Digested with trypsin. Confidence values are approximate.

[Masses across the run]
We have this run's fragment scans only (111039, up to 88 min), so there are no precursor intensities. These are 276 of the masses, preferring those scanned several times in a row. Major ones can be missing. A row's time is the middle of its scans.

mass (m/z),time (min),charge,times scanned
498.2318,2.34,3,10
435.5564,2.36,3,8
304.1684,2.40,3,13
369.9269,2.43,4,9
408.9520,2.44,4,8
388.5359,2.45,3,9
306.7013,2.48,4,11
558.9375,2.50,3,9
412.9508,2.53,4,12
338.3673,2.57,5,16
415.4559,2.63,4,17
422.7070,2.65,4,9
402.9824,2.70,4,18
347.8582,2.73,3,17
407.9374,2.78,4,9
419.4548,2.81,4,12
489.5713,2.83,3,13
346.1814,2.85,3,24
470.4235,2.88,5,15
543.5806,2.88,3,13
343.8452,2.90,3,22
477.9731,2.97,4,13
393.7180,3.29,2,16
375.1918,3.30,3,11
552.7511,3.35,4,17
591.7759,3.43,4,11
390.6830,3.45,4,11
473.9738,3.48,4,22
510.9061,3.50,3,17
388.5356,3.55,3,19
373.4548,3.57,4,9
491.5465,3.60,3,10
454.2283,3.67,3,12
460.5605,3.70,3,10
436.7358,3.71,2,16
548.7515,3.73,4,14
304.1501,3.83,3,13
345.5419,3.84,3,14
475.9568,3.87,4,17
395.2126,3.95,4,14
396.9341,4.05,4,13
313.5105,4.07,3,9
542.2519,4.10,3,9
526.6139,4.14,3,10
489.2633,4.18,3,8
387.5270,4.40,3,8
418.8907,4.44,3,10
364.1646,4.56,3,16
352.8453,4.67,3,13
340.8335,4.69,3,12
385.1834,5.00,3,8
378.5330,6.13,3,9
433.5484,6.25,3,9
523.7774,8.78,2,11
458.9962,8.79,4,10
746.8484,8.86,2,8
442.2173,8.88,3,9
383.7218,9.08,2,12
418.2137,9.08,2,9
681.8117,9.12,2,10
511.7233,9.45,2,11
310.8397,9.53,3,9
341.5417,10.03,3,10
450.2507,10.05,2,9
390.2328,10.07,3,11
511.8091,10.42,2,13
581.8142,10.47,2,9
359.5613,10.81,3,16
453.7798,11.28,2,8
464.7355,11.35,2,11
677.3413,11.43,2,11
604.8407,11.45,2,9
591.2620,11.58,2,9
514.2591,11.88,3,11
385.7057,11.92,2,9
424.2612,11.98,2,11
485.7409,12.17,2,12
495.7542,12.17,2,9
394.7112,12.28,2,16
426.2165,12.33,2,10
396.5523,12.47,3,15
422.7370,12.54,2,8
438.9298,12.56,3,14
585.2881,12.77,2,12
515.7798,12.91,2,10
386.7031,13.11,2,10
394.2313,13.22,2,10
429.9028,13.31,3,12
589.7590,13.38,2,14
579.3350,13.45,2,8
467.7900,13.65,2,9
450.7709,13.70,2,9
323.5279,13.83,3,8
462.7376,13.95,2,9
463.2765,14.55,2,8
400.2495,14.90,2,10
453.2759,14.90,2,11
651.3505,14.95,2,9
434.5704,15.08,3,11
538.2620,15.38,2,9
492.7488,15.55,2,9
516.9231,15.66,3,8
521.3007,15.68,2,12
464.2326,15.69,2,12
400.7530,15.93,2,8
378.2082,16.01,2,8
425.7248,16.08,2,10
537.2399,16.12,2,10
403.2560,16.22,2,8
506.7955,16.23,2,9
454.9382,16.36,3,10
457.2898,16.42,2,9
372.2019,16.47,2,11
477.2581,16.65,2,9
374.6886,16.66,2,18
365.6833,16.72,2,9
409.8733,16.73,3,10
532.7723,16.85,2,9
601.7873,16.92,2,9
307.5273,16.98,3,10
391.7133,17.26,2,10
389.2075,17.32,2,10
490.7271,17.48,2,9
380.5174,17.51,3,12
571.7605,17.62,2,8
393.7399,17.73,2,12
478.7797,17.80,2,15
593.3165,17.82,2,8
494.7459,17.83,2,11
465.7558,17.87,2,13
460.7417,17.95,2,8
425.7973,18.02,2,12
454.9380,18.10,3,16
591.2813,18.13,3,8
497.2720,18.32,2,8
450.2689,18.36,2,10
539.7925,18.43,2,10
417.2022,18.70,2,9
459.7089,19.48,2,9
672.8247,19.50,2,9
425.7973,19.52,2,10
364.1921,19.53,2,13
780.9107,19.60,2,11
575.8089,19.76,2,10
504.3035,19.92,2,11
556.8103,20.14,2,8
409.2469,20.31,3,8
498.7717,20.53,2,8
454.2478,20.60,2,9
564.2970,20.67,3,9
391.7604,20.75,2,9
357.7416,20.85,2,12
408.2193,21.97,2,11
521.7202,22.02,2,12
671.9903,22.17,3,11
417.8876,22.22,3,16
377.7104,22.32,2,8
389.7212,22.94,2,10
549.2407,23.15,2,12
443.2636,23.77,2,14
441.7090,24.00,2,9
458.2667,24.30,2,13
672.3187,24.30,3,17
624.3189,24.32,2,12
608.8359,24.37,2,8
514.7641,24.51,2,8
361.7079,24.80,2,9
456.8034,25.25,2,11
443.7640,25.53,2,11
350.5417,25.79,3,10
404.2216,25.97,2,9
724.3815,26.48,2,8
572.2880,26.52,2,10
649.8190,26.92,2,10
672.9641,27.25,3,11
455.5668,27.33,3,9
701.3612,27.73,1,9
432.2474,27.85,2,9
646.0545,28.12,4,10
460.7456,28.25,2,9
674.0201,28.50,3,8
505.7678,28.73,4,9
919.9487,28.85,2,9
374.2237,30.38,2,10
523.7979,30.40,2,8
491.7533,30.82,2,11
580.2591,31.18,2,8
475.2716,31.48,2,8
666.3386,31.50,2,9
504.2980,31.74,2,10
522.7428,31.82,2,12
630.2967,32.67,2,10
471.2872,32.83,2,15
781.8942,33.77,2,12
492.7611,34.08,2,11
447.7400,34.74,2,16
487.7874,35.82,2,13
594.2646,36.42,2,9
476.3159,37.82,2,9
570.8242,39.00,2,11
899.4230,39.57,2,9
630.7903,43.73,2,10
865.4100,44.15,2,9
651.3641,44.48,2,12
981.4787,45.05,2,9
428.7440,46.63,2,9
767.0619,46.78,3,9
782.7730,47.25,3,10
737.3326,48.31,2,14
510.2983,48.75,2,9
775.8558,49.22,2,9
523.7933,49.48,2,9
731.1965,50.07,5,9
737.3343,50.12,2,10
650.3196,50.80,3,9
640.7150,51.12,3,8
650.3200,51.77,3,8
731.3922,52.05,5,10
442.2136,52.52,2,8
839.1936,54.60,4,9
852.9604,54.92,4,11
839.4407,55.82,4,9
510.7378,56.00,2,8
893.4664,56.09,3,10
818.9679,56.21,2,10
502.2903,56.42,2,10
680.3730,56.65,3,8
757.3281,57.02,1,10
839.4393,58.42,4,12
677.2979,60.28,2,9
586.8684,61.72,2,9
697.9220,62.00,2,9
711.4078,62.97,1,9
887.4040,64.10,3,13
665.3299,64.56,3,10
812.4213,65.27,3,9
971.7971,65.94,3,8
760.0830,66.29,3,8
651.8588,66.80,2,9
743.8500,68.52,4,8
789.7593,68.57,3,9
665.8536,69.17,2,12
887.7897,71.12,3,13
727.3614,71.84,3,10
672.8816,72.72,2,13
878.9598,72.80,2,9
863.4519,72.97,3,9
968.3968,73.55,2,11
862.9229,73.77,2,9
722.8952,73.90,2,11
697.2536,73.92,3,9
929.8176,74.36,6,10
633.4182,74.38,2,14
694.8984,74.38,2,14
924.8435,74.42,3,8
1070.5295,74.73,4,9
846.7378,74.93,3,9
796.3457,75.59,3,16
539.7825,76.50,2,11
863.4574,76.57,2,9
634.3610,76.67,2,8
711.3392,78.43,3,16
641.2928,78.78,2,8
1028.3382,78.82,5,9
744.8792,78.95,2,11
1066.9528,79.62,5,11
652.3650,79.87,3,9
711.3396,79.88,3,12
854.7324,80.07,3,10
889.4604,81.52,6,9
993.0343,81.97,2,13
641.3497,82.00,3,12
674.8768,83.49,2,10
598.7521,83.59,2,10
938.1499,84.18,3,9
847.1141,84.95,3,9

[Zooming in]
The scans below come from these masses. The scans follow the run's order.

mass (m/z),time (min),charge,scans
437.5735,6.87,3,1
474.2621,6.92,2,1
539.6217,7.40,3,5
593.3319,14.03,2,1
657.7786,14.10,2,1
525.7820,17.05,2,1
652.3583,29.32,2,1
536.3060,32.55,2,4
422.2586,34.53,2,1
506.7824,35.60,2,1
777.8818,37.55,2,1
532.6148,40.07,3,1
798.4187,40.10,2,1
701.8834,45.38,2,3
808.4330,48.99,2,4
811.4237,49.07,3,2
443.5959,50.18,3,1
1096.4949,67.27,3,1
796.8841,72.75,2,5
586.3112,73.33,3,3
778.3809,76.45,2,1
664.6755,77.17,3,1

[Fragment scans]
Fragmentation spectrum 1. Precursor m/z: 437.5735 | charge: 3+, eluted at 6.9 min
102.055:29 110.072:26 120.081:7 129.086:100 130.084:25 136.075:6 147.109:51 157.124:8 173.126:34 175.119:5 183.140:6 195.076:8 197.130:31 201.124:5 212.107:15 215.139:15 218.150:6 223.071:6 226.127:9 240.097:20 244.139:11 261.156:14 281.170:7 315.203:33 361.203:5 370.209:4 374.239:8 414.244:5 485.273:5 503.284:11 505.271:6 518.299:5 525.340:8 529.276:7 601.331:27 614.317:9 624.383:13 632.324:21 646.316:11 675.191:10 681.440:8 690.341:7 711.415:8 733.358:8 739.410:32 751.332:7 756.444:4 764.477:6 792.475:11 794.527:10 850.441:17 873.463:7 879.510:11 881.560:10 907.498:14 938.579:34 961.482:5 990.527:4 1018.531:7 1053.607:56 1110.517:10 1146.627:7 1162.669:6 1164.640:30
Peak assignments: 102.055 [a1] | 201.124 [y2-NH3] | 218.150 [y2] | 240.097 [b2-H2O] | 315.203 [y3] | 414.244 [internal GSLR] | 518.299 [y10-H2O^2] | 525.340 [y5] | 681.440 [y6] | 794.527 [y7] | 881.560 [y8] | 938.579 [y9] | 1053.607 [y10] | 1164.640 [y11-NH3]
Likeliest peptide: EQDGSLRPLPAK [confident]

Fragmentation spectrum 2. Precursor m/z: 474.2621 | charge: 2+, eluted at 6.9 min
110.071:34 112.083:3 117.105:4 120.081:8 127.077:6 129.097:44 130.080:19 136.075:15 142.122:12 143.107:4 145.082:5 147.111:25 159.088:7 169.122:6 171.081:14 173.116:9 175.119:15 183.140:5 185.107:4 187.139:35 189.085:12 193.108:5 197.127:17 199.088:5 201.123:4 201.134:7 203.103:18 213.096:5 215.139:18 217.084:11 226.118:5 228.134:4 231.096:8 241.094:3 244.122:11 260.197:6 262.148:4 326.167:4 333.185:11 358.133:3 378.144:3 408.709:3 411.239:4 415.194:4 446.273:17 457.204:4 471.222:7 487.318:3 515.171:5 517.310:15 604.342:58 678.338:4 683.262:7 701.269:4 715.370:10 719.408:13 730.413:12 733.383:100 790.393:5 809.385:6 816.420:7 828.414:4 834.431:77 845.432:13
Peak assignments: 175.119 [y1] | 197.127 [b2-H2O] | 203.103 [internal TE-CO] | 215.139 [b2] | 231.096 [internal TE] | 262.148 [y2] | 326.167 [b3-H2O] | 333.185 [y3] | 446.273 [y4] | 517.310 [y5] | 604.342 [y6] | 715.370 [y7-H2O] | 733.383 [y7] | 816.420 [y8-H2O] | 834.431 [y8]
Likeliest peptide: ITESALASR [confident]

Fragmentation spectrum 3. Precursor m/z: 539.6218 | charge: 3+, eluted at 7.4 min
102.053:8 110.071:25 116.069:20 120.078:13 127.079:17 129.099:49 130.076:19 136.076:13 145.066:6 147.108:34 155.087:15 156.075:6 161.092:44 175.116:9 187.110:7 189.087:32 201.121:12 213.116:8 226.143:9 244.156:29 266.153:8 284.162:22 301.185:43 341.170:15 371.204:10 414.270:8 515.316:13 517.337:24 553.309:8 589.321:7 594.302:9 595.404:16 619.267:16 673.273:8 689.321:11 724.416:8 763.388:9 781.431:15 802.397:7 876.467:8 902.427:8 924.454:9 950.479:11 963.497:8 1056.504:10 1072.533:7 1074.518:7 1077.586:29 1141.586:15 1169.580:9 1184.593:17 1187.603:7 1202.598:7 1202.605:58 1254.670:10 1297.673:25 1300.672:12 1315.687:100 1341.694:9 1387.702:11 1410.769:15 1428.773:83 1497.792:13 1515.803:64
Peak assignments: none made
Likeliest peptide: no peptide assigned

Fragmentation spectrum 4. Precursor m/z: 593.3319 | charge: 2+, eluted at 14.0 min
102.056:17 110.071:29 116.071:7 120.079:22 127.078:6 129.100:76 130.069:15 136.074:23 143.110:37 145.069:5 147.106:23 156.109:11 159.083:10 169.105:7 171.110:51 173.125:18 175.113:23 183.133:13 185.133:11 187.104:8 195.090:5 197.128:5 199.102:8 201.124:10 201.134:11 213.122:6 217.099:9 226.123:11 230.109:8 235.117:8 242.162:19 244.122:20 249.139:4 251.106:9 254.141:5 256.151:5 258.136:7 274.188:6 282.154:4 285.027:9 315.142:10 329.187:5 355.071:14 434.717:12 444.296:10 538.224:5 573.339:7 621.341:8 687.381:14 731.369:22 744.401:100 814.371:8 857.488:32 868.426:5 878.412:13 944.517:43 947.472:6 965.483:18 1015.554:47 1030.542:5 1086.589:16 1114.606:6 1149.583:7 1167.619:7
Peak assignments: 102.056 [immonium E] | 171.110 [b2] | 274.188 [y2] | 329.187 [b4] | 444.296 [y4] | 573.339 [y5] | 687.381 [y6] | 744.401 [y7] | 857.488 [y8] | 944.517 [y9] | 1015.554 [y10] | 1086.589 [y11]
Likeliest peptide: VAASLGNEAVVR [confident]

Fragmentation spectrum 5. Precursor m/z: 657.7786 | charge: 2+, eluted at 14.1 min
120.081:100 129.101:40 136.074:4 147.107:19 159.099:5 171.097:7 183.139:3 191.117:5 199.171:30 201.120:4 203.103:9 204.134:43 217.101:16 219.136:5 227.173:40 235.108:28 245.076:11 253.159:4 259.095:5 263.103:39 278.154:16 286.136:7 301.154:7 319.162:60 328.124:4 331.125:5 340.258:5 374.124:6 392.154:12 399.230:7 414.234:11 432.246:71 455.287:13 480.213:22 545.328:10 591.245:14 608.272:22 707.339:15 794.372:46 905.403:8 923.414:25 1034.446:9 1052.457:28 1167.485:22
Peak assignments: 120.081 [immonium F] | 235.108 [a2] | 245.076 [internal DE] | 263.103 [b2] | 278.154 [y2] | 331.125 [internal QSD] | 480.213 [y4] | 591.245 [y5-NH3] | 608.272 [y5] | 707.339 [y6] | 794.372 [y7] | 905.403 [y8-H2O] | 923.414 [y8] | 1034.446 [y9-H2O] | 1052.457 [y9] | 1167.485 [y10]
Likeliest peptide: FDEESVQSDMK [confident]

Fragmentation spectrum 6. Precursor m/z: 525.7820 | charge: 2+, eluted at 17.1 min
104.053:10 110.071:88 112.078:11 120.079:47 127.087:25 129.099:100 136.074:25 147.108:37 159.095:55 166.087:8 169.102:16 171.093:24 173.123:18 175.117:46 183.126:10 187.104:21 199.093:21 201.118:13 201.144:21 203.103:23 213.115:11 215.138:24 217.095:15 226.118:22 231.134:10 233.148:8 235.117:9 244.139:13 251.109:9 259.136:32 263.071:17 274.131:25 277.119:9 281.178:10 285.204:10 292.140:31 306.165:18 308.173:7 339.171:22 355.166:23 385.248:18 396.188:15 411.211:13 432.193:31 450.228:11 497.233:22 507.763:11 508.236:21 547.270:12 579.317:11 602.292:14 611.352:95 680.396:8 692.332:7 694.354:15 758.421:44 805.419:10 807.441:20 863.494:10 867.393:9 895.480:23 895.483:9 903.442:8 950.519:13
Peak assignments: 110.071 [immonium H] | 120.079 [immonium F] | 127.087 [a2] | 175.117 [y1] | 274.131 [b3-H2O] | 292.140 [b3] | 611.352 [y5] | 758.421 [y6] | 895.480 [y7]
Likeliest peptide: GPHFPEPLR at M+1 [confident]

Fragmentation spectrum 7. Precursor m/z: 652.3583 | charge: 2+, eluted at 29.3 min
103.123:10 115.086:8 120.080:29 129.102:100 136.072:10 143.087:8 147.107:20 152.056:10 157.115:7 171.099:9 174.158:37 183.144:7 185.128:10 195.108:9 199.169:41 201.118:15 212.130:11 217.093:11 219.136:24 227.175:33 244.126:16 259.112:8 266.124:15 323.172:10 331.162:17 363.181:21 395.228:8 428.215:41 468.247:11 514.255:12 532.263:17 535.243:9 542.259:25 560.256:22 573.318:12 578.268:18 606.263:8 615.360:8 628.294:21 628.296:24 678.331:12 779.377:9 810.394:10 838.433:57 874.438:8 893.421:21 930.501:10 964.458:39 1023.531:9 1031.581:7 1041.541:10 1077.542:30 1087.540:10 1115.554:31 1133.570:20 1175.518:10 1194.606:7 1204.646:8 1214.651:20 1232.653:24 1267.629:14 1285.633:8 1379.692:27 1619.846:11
Peak assignments: 129.102 [y1-H2O] | 227.175 [b2] | 244.126 [y2-H2O] | 678.331 [y6] | 779.377 [y7] | 893.421 [y8] | 964.458 [y9] | 1077.542 [y10]
Likeliest peptide: ILIANTSLDTDK [confident]

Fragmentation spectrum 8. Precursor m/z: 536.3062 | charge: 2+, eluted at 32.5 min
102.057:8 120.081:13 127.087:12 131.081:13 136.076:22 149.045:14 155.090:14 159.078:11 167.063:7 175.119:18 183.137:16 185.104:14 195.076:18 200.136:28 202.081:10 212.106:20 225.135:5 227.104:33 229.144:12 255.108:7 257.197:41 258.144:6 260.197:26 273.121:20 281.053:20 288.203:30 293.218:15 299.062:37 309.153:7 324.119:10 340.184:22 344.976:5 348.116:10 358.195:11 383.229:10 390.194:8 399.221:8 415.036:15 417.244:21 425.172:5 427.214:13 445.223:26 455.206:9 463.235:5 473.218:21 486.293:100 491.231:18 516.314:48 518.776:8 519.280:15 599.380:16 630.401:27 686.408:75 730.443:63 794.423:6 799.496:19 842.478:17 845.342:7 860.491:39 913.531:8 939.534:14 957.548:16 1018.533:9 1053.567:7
Peak assignments: 102.057 [immonium E] | 131.081 [a2] | 159.078 [b2] | 255.108 [b3-H2O] | 260.197 [y2] | 273.121 [b3] | 486.293 [y4] | 599.380 [y5] | 686.408 [y6] | 799.496 [y7] | 913.531 [y8]
Likeliest peptide: ASNISIPEIK [confident]

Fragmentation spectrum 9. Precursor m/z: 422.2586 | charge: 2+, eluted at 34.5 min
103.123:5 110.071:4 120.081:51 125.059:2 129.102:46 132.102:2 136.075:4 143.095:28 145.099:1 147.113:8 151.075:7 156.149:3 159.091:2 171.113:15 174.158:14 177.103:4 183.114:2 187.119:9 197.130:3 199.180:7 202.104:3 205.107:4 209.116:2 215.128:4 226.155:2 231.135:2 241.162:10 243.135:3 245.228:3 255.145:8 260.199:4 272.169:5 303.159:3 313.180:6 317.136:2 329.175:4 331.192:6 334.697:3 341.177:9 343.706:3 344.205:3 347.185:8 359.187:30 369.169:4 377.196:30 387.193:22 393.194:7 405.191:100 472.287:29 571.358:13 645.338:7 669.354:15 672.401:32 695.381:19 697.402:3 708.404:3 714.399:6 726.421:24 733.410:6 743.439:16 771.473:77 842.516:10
Peak assignments: none made
Likeliest peptide: no reliable match

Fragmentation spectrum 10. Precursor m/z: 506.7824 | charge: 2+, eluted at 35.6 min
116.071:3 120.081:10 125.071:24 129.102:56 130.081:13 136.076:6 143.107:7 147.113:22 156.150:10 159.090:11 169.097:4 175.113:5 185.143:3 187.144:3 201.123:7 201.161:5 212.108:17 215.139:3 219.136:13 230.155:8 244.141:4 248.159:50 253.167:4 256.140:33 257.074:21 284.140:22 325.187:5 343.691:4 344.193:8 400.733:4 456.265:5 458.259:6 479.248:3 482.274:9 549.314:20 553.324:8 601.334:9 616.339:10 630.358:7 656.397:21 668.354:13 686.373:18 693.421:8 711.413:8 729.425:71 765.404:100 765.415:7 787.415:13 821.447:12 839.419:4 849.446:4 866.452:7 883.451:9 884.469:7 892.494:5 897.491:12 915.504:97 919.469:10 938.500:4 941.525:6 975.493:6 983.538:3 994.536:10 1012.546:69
Peak assignments: 129.102 [y1-H2O] | 147.113 [y1] | 159.090 [immonium W] | 248.159 [y2] | 284.140 [b2] | 458.259 [y7^2] | 482.274 [internal IRPD] | 553.324 [b4] | 616.339 [y5] | 711.413 [y6-H2O] | 729.425 [y6] | 765.404 [b6] | 866.452 [b7] | 897.491 [y7-H2O] | 915.504 [y7]
Likeliest peptide: PWIRPDTK [confident]

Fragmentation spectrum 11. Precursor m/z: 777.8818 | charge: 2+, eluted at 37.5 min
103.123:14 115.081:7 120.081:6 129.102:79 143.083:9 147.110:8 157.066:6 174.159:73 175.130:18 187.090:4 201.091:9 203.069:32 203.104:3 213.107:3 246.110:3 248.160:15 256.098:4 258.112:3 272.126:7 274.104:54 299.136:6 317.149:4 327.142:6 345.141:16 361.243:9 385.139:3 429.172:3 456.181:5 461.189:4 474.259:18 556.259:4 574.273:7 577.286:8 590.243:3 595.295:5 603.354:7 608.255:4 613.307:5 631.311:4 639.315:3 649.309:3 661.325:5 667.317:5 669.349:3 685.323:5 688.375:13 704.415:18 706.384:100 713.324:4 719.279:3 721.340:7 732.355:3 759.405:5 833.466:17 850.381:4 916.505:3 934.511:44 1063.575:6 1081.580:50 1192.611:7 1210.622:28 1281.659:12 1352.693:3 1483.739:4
Peak assignments: 120.081 [immonium F] | 129.102 [y1-H2O] | 143.083 [internal AA] | 147.110 [y1] | 203.069 [b2] | 246.110 [a3] | 248.160 [y2] | 272.126 [internal AAE] | 274.104 [b3] | 345.141 [b4] | 361.243 [y3] | 461.189 [internal TETE] | 704.415 [y6] | 833.466 [y7] | 916.505 [y8-H2O] | 934.511 [y8] | 1063.575 [y9-H2O] | 1081.580 [y9] | 1192.611 [y10-H2O] | 1210.622 [y10] | 1281.659 [y11] | 1352.693 [y12]
Likeliest peptide: SDAAEFTETELITK [confident]

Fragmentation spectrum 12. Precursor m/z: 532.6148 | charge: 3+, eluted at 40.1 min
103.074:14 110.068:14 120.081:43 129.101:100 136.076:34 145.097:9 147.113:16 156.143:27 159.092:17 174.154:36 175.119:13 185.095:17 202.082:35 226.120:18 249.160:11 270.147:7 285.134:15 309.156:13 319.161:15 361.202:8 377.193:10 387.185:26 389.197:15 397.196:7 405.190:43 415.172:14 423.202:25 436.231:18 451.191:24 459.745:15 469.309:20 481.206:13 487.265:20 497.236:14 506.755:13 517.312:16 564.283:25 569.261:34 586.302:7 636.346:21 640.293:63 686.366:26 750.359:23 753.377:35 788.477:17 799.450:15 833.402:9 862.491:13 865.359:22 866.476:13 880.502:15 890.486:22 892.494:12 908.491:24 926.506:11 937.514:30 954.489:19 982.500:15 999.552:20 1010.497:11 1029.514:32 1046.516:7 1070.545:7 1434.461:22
Peak assignments: 129.101 [y1-H2O] | 136.076 [immonium Y] | 145.097 [a2] | 147.113 [y1] | 226.120 [b3-H2O] | 285.134 [y5^2] | 319.161 [y3] | 377.193 [y7^2] | 569.261 [y5] | 640.293 [y6] | 753.377 [y7] | 866.476 [y8] | 937.514 [y9]
Likeliest peptide: ATAISSAGALIAYSGDK [probable]

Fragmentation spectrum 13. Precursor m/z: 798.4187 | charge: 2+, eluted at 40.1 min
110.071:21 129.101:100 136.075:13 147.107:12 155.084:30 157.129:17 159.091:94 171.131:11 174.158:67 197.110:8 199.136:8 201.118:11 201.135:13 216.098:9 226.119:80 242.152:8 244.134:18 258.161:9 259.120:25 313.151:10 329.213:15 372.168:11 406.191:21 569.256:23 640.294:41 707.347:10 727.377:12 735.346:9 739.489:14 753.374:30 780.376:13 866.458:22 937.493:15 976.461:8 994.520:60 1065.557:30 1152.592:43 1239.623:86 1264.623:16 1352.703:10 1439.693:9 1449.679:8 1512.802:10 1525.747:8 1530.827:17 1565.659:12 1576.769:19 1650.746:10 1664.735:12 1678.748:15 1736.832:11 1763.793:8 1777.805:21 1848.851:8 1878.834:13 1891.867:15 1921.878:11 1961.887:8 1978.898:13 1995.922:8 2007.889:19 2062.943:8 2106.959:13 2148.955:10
Same neutral mass as scan 12, at another charge and at about the same time. The peaks in common include that scan's y5, y6, y7, y8 and y9.
Peak assignments: 129.101 [y1-H2O] | 136.075 [immonium Y] | 155.084 [b2-H2O] | 216.098 [internal SAG] | 226.119 [b3-H2O] | 242.152 [internal GAL] | 406.191 [y4] | 569.256 [y5] | 640.294 [y6] | 753.374 [y7] | 866.458 [y8] | 937.493 [y9] | 994.520 [y10] | 1065.557 [y11] | 1152.592 [y12] | 1239.623 [y13] | 1352.703 [y14]
Likeliest peptide: ATAISSAGALIAYSGDK [confident]

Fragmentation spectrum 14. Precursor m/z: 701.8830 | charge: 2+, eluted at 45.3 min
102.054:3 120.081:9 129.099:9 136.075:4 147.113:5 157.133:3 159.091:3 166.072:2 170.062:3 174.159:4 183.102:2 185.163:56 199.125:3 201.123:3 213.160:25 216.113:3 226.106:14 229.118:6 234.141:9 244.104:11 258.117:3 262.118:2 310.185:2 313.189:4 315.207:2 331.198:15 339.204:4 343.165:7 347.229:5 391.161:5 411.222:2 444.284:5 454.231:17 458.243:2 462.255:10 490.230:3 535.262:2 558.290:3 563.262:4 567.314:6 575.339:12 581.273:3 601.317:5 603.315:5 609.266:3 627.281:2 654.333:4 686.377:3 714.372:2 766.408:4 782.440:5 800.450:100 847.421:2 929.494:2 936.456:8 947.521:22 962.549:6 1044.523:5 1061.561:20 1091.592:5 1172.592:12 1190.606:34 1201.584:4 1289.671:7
Peak assignments: 102.054 [immonium E] | 120.081 [immonium F] | 147.113 [y1] | 185.163 [a2] | 201.123 [internal LS] | 213.160 [b2] | 229.118 [internal VE] | 234.141 [y2] | 262.118 [internal NF] | 339.204 [internal PQL] | 347.229 [y3] | 391.161 [internal ENF] | 454.231 [internal PQLD] | 462.255 [y4] | 490.230 [internal VENF] | 567.314 [internal PQLDL] | 575.339 [y5] | 603.315 [b5] | 686.377 [y6-NH3] | 782.440 [y7-H2O] | 800.450 [y7] | 947.521 [y8] | 1061.561 [y9] | 1172.592 [y10-H2O] | 1190.606 [y10] | 1289.671 [y11]
Likeliest peptide: IVENFPQLDLSK [confident]

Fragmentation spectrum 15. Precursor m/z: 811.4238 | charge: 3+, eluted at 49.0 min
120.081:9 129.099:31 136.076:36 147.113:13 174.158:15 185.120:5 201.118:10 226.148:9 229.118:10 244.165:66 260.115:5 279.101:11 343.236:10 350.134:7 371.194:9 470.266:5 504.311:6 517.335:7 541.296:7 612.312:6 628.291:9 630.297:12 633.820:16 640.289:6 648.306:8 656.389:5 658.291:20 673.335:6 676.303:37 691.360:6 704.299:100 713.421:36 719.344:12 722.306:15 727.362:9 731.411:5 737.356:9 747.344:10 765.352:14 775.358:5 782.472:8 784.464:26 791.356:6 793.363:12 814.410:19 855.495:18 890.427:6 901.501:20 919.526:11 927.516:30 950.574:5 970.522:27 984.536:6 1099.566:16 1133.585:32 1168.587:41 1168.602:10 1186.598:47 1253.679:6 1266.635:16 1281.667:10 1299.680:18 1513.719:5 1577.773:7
Peak assignments: 136.076 [immonium Y] | 147.113 [y1] | 244.165 [y2] | 343.236 [y3] | 350.134 [internal YDA] | 371.194 [internal GAEL] | 713.421 [y7] | 784.464 [y8] | 855.495 [y9] | 927.516 [b8] | 970.522 [y10] | 984.536 [b9] | 1099.566 [b10] | 1133.585 [y11] | 1168.587 [b11-H2O] | 1186.598 [b11] | 1281.667 [b12-H2O] | 1299.680 [b12] | 1577.773 [b14]
Likeliest peptide: KVLENTEIGDSIYDAAGAELVPK [confident]

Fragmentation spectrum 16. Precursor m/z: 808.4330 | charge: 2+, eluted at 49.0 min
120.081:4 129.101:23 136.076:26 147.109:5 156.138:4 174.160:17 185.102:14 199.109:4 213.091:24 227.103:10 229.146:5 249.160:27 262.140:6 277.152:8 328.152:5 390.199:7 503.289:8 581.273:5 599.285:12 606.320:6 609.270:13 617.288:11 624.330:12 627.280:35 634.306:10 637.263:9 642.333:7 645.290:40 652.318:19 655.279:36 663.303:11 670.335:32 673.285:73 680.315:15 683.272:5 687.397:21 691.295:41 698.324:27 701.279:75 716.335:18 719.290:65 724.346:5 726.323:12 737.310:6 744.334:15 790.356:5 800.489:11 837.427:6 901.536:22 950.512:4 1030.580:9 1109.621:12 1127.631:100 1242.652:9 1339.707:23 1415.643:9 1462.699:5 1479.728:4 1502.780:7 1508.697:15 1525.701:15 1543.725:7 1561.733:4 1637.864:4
Peak assignments: 129.101 [y1-H2O] | 136.076 [immonium Y] | 249.160 [a2] | 262.140 [y2] | 277.152 [b2] | 328.152 [internal PET] | 390.199 [y3] | 503.289 [y4] | 687.397 [y6] | 800.489 [y7] | 901.536 [y8] | 1030.580 [y9] | 1109.621 [y10-H2O] | 1127.631 [y10] | 1242.652 [y11] | 1339.707 [y12] | 1502.780 [y13]
Likeliest peptide: IYPDPETIALIQDK [confident]

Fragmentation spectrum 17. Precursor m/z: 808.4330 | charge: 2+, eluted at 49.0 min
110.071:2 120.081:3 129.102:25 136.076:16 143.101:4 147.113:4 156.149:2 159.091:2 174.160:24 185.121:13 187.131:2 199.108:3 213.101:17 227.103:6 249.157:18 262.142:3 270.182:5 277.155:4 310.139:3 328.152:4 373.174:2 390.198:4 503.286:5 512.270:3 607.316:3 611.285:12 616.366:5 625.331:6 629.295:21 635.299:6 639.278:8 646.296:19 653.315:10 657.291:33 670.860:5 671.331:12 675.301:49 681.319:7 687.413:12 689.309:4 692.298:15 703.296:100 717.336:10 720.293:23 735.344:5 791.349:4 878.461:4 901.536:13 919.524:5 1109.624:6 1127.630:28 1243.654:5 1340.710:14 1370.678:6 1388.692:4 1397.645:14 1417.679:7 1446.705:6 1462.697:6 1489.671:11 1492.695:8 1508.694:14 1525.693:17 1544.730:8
Same precursor as scan 16 and at about the same time. The peaks in common include that scan's b2, y2, y3, y4, y8 and y10.
Peak assignments: 129.102 [y1-H2O] | 136.076 [immonium Y] | 147.113 [y1] | 249.157 [a2] | 262.142 [y2] | 277.155 [b2] | 373.174 [y3-NH3] | 390.198 [y3] | 503.286 [y4] | 616.366 [y5] | 901.536 [y8] | 1109.624 [y10-H2O] | 1127.630 [y10]
Likeliest peptide: IYPDPETIALIQDK [confident]

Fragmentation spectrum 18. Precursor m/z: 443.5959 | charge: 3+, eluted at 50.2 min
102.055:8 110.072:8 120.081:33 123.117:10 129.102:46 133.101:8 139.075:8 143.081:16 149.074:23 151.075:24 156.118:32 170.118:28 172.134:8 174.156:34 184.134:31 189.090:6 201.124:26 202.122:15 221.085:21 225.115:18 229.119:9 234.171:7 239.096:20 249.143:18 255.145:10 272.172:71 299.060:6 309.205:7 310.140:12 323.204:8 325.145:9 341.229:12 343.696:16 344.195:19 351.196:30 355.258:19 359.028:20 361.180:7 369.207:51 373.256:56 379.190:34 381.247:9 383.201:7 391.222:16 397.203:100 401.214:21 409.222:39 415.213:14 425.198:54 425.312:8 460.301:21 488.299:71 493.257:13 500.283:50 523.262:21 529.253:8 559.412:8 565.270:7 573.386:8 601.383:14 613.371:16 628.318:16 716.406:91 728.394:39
Peak assignments: 102.055 [immonium E] | 120.081 [immonium F] | 255.145 [y2-NH3] | 272.172 [y2] | 341.229 [b3] | 383.201 [y3-H2O] | 401.214 [y3] | 460.301 [a4] | 488.299 [b4] | 500.283 [y4] | 573.386 [a5] | 601.383 [b5] | 613.371 [y5] | 716.406 [b6] | 728.394 [y6]
Likeliest peptide: RLAFIDLVEPR [confident]

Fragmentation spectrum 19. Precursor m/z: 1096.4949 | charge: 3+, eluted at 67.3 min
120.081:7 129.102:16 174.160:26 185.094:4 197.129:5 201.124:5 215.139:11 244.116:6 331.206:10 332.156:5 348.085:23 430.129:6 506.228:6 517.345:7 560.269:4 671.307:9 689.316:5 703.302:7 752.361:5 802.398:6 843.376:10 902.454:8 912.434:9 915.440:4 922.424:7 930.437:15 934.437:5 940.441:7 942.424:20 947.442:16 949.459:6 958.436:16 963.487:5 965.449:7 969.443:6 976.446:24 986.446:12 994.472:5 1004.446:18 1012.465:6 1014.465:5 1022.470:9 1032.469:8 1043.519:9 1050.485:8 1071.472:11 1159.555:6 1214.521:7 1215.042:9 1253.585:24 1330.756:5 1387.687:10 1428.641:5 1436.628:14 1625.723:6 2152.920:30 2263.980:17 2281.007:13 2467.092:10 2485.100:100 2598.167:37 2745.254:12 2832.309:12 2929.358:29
Peak assignments: 120.081 [immonium F] | 185.094 [internal PS] | 201.124 [internal LS] | 215.139 [a2] | 671.307 [b6-H2O] | 689.316 [b6] | 802.398 [b7] | 947.442 [y16^2] | 1159.555 [y10] | 1214.521 [y21^2] | 1387.687 [y12] | 2152.920 [y19] | 2263.980 [y20-NH3] | 2281.007 [y20] | 2467.092 [y22-H2O] | 2485.100 [y22] | 2598.167 [y23] | 2745.254 [y24] | 2832.309 [y25] | 2929.358 [y26]
Likeliest peptide: EIDPSFIGFQGSDEFDDLDDALSEPTDRR at M+1 [probable]

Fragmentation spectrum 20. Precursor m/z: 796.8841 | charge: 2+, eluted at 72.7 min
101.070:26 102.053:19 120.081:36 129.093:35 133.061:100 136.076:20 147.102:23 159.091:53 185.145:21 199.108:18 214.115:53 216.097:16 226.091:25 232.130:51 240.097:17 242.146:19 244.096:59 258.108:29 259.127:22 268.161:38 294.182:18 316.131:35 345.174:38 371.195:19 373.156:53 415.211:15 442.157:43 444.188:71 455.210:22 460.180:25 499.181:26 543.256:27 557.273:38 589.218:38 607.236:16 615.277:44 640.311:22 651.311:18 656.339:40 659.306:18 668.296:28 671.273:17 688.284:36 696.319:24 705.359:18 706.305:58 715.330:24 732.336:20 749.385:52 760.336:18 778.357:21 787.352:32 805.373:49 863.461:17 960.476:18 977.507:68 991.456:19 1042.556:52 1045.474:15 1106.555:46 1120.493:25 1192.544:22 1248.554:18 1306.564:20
Peak assignments: 101.070 [immonium Q] | 120.081 [immonium F] | 133.061 [y1] | 159.091 [immonium W] | 216.097 [a2] | 232.130 [y2] | 244.096 [b2] | 371.195 [internal EQI] | 442.157 [b4-H2O] | 444.188 [internal WEQ] | 543.256 [internal VWEQ] | 557.273 [internal WEQI] | 607.236 [b5] | 706.305 [b6] | 805.373 [b7] | 991.456 [b8] | 1120.493 [b9] | 1248.554 [b10]
Likeliest peptide: NEESFVVWEQIVN [confident]

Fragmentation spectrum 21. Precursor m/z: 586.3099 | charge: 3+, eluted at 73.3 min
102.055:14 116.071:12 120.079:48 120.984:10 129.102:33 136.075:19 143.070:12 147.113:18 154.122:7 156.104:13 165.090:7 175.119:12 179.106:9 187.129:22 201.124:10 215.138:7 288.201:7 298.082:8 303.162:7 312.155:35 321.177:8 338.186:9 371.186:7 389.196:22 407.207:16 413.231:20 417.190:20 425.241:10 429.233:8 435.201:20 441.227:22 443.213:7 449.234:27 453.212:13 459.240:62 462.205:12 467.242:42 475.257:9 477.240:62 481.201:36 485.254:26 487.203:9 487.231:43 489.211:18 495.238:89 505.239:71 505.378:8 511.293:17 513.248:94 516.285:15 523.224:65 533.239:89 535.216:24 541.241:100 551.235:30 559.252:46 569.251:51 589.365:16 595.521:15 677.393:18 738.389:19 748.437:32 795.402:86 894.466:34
Peak assignments: none made
Likeliest peptide: not identified

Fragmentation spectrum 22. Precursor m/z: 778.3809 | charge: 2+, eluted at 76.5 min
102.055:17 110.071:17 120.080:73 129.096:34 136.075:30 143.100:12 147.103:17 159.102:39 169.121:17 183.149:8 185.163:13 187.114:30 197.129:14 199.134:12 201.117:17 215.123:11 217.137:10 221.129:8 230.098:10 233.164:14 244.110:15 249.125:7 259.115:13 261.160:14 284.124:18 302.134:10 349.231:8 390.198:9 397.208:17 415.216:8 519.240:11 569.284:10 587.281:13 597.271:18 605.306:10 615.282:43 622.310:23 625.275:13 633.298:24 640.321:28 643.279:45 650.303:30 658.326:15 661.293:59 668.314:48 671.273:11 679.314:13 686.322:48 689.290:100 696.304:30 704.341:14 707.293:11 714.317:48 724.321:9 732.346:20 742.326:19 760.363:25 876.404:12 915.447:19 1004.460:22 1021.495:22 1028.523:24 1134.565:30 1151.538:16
Peak assignments: 102.055 [y1-H2O] | 120.080 [immonium F] | 233.164 [a2] | 261.160 [b2] | 390.198 [b3] | 519.240 [b4] | 876.404 [b7] | 1004.460 [b8] | 1151.538 [b9]
Likeliest peptide: LFEELEDQFVSVT [likely]

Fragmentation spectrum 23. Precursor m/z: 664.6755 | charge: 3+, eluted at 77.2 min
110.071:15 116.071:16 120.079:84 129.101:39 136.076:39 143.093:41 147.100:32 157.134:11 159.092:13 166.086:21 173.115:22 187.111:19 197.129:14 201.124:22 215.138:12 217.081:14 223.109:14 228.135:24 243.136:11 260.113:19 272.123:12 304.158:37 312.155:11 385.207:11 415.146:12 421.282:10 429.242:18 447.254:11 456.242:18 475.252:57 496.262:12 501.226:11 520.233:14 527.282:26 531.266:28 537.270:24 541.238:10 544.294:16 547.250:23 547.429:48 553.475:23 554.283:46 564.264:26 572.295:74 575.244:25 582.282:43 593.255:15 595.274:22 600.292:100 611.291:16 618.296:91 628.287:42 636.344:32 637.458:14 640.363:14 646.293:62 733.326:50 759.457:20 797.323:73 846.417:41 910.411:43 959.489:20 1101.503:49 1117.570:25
Peak assignments: 159.092 [immonium W] | 272.123 [b3] | 385.207 [b4] | 456.242 [b5] | 527.282 [b6] | 531.266 [y4-CH4SO] | 595.274 [y4] | 640.363 [b7] | 646.293 [y5-CH4SO] | 733.326 [y6-CH4SO] | 797.323 [y6] | 910.411 [y7] | 959.489 [y8-CH4SO]
Likeliest peptide: AAELAAIDTLLISDSWM(+15.99)R [probable]

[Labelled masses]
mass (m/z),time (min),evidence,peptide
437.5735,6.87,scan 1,EQDGSLRPLPAK
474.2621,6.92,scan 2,ITESALASR
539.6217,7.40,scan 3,unlabelled
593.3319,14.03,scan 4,VAASLGNEAVVR
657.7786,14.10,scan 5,FDEESVQSDMK
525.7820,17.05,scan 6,GPHFPEPLR at M+1
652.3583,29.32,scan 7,ILIANTSLDTDK
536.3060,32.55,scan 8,ASNISIPEIK
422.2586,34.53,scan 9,unlabelled
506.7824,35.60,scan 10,PWIRPDTK
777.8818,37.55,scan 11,SDAAEFTETELITK
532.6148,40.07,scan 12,ATAISSAGALIAYSGDK
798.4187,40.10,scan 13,ATAISSAGALIAYSGDK
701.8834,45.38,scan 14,IVENFPQLDLSK
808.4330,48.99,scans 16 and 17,IYPDPETIALIQDK
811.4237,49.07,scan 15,KVLENTEIGDSIYDAAGAELVPK
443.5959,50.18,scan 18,RLAFIDLVEPR
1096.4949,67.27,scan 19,EIDPSFIGFQGSDEFDDLDDALSEPTDRR at M+1
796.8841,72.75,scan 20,NEESFVVWEQIVN
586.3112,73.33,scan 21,unlabelled
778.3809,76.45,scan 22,LFEELEDQFVSVT (uncertain)
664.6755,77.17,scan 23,AAELAAIDTLLISDSWM(+15.99)R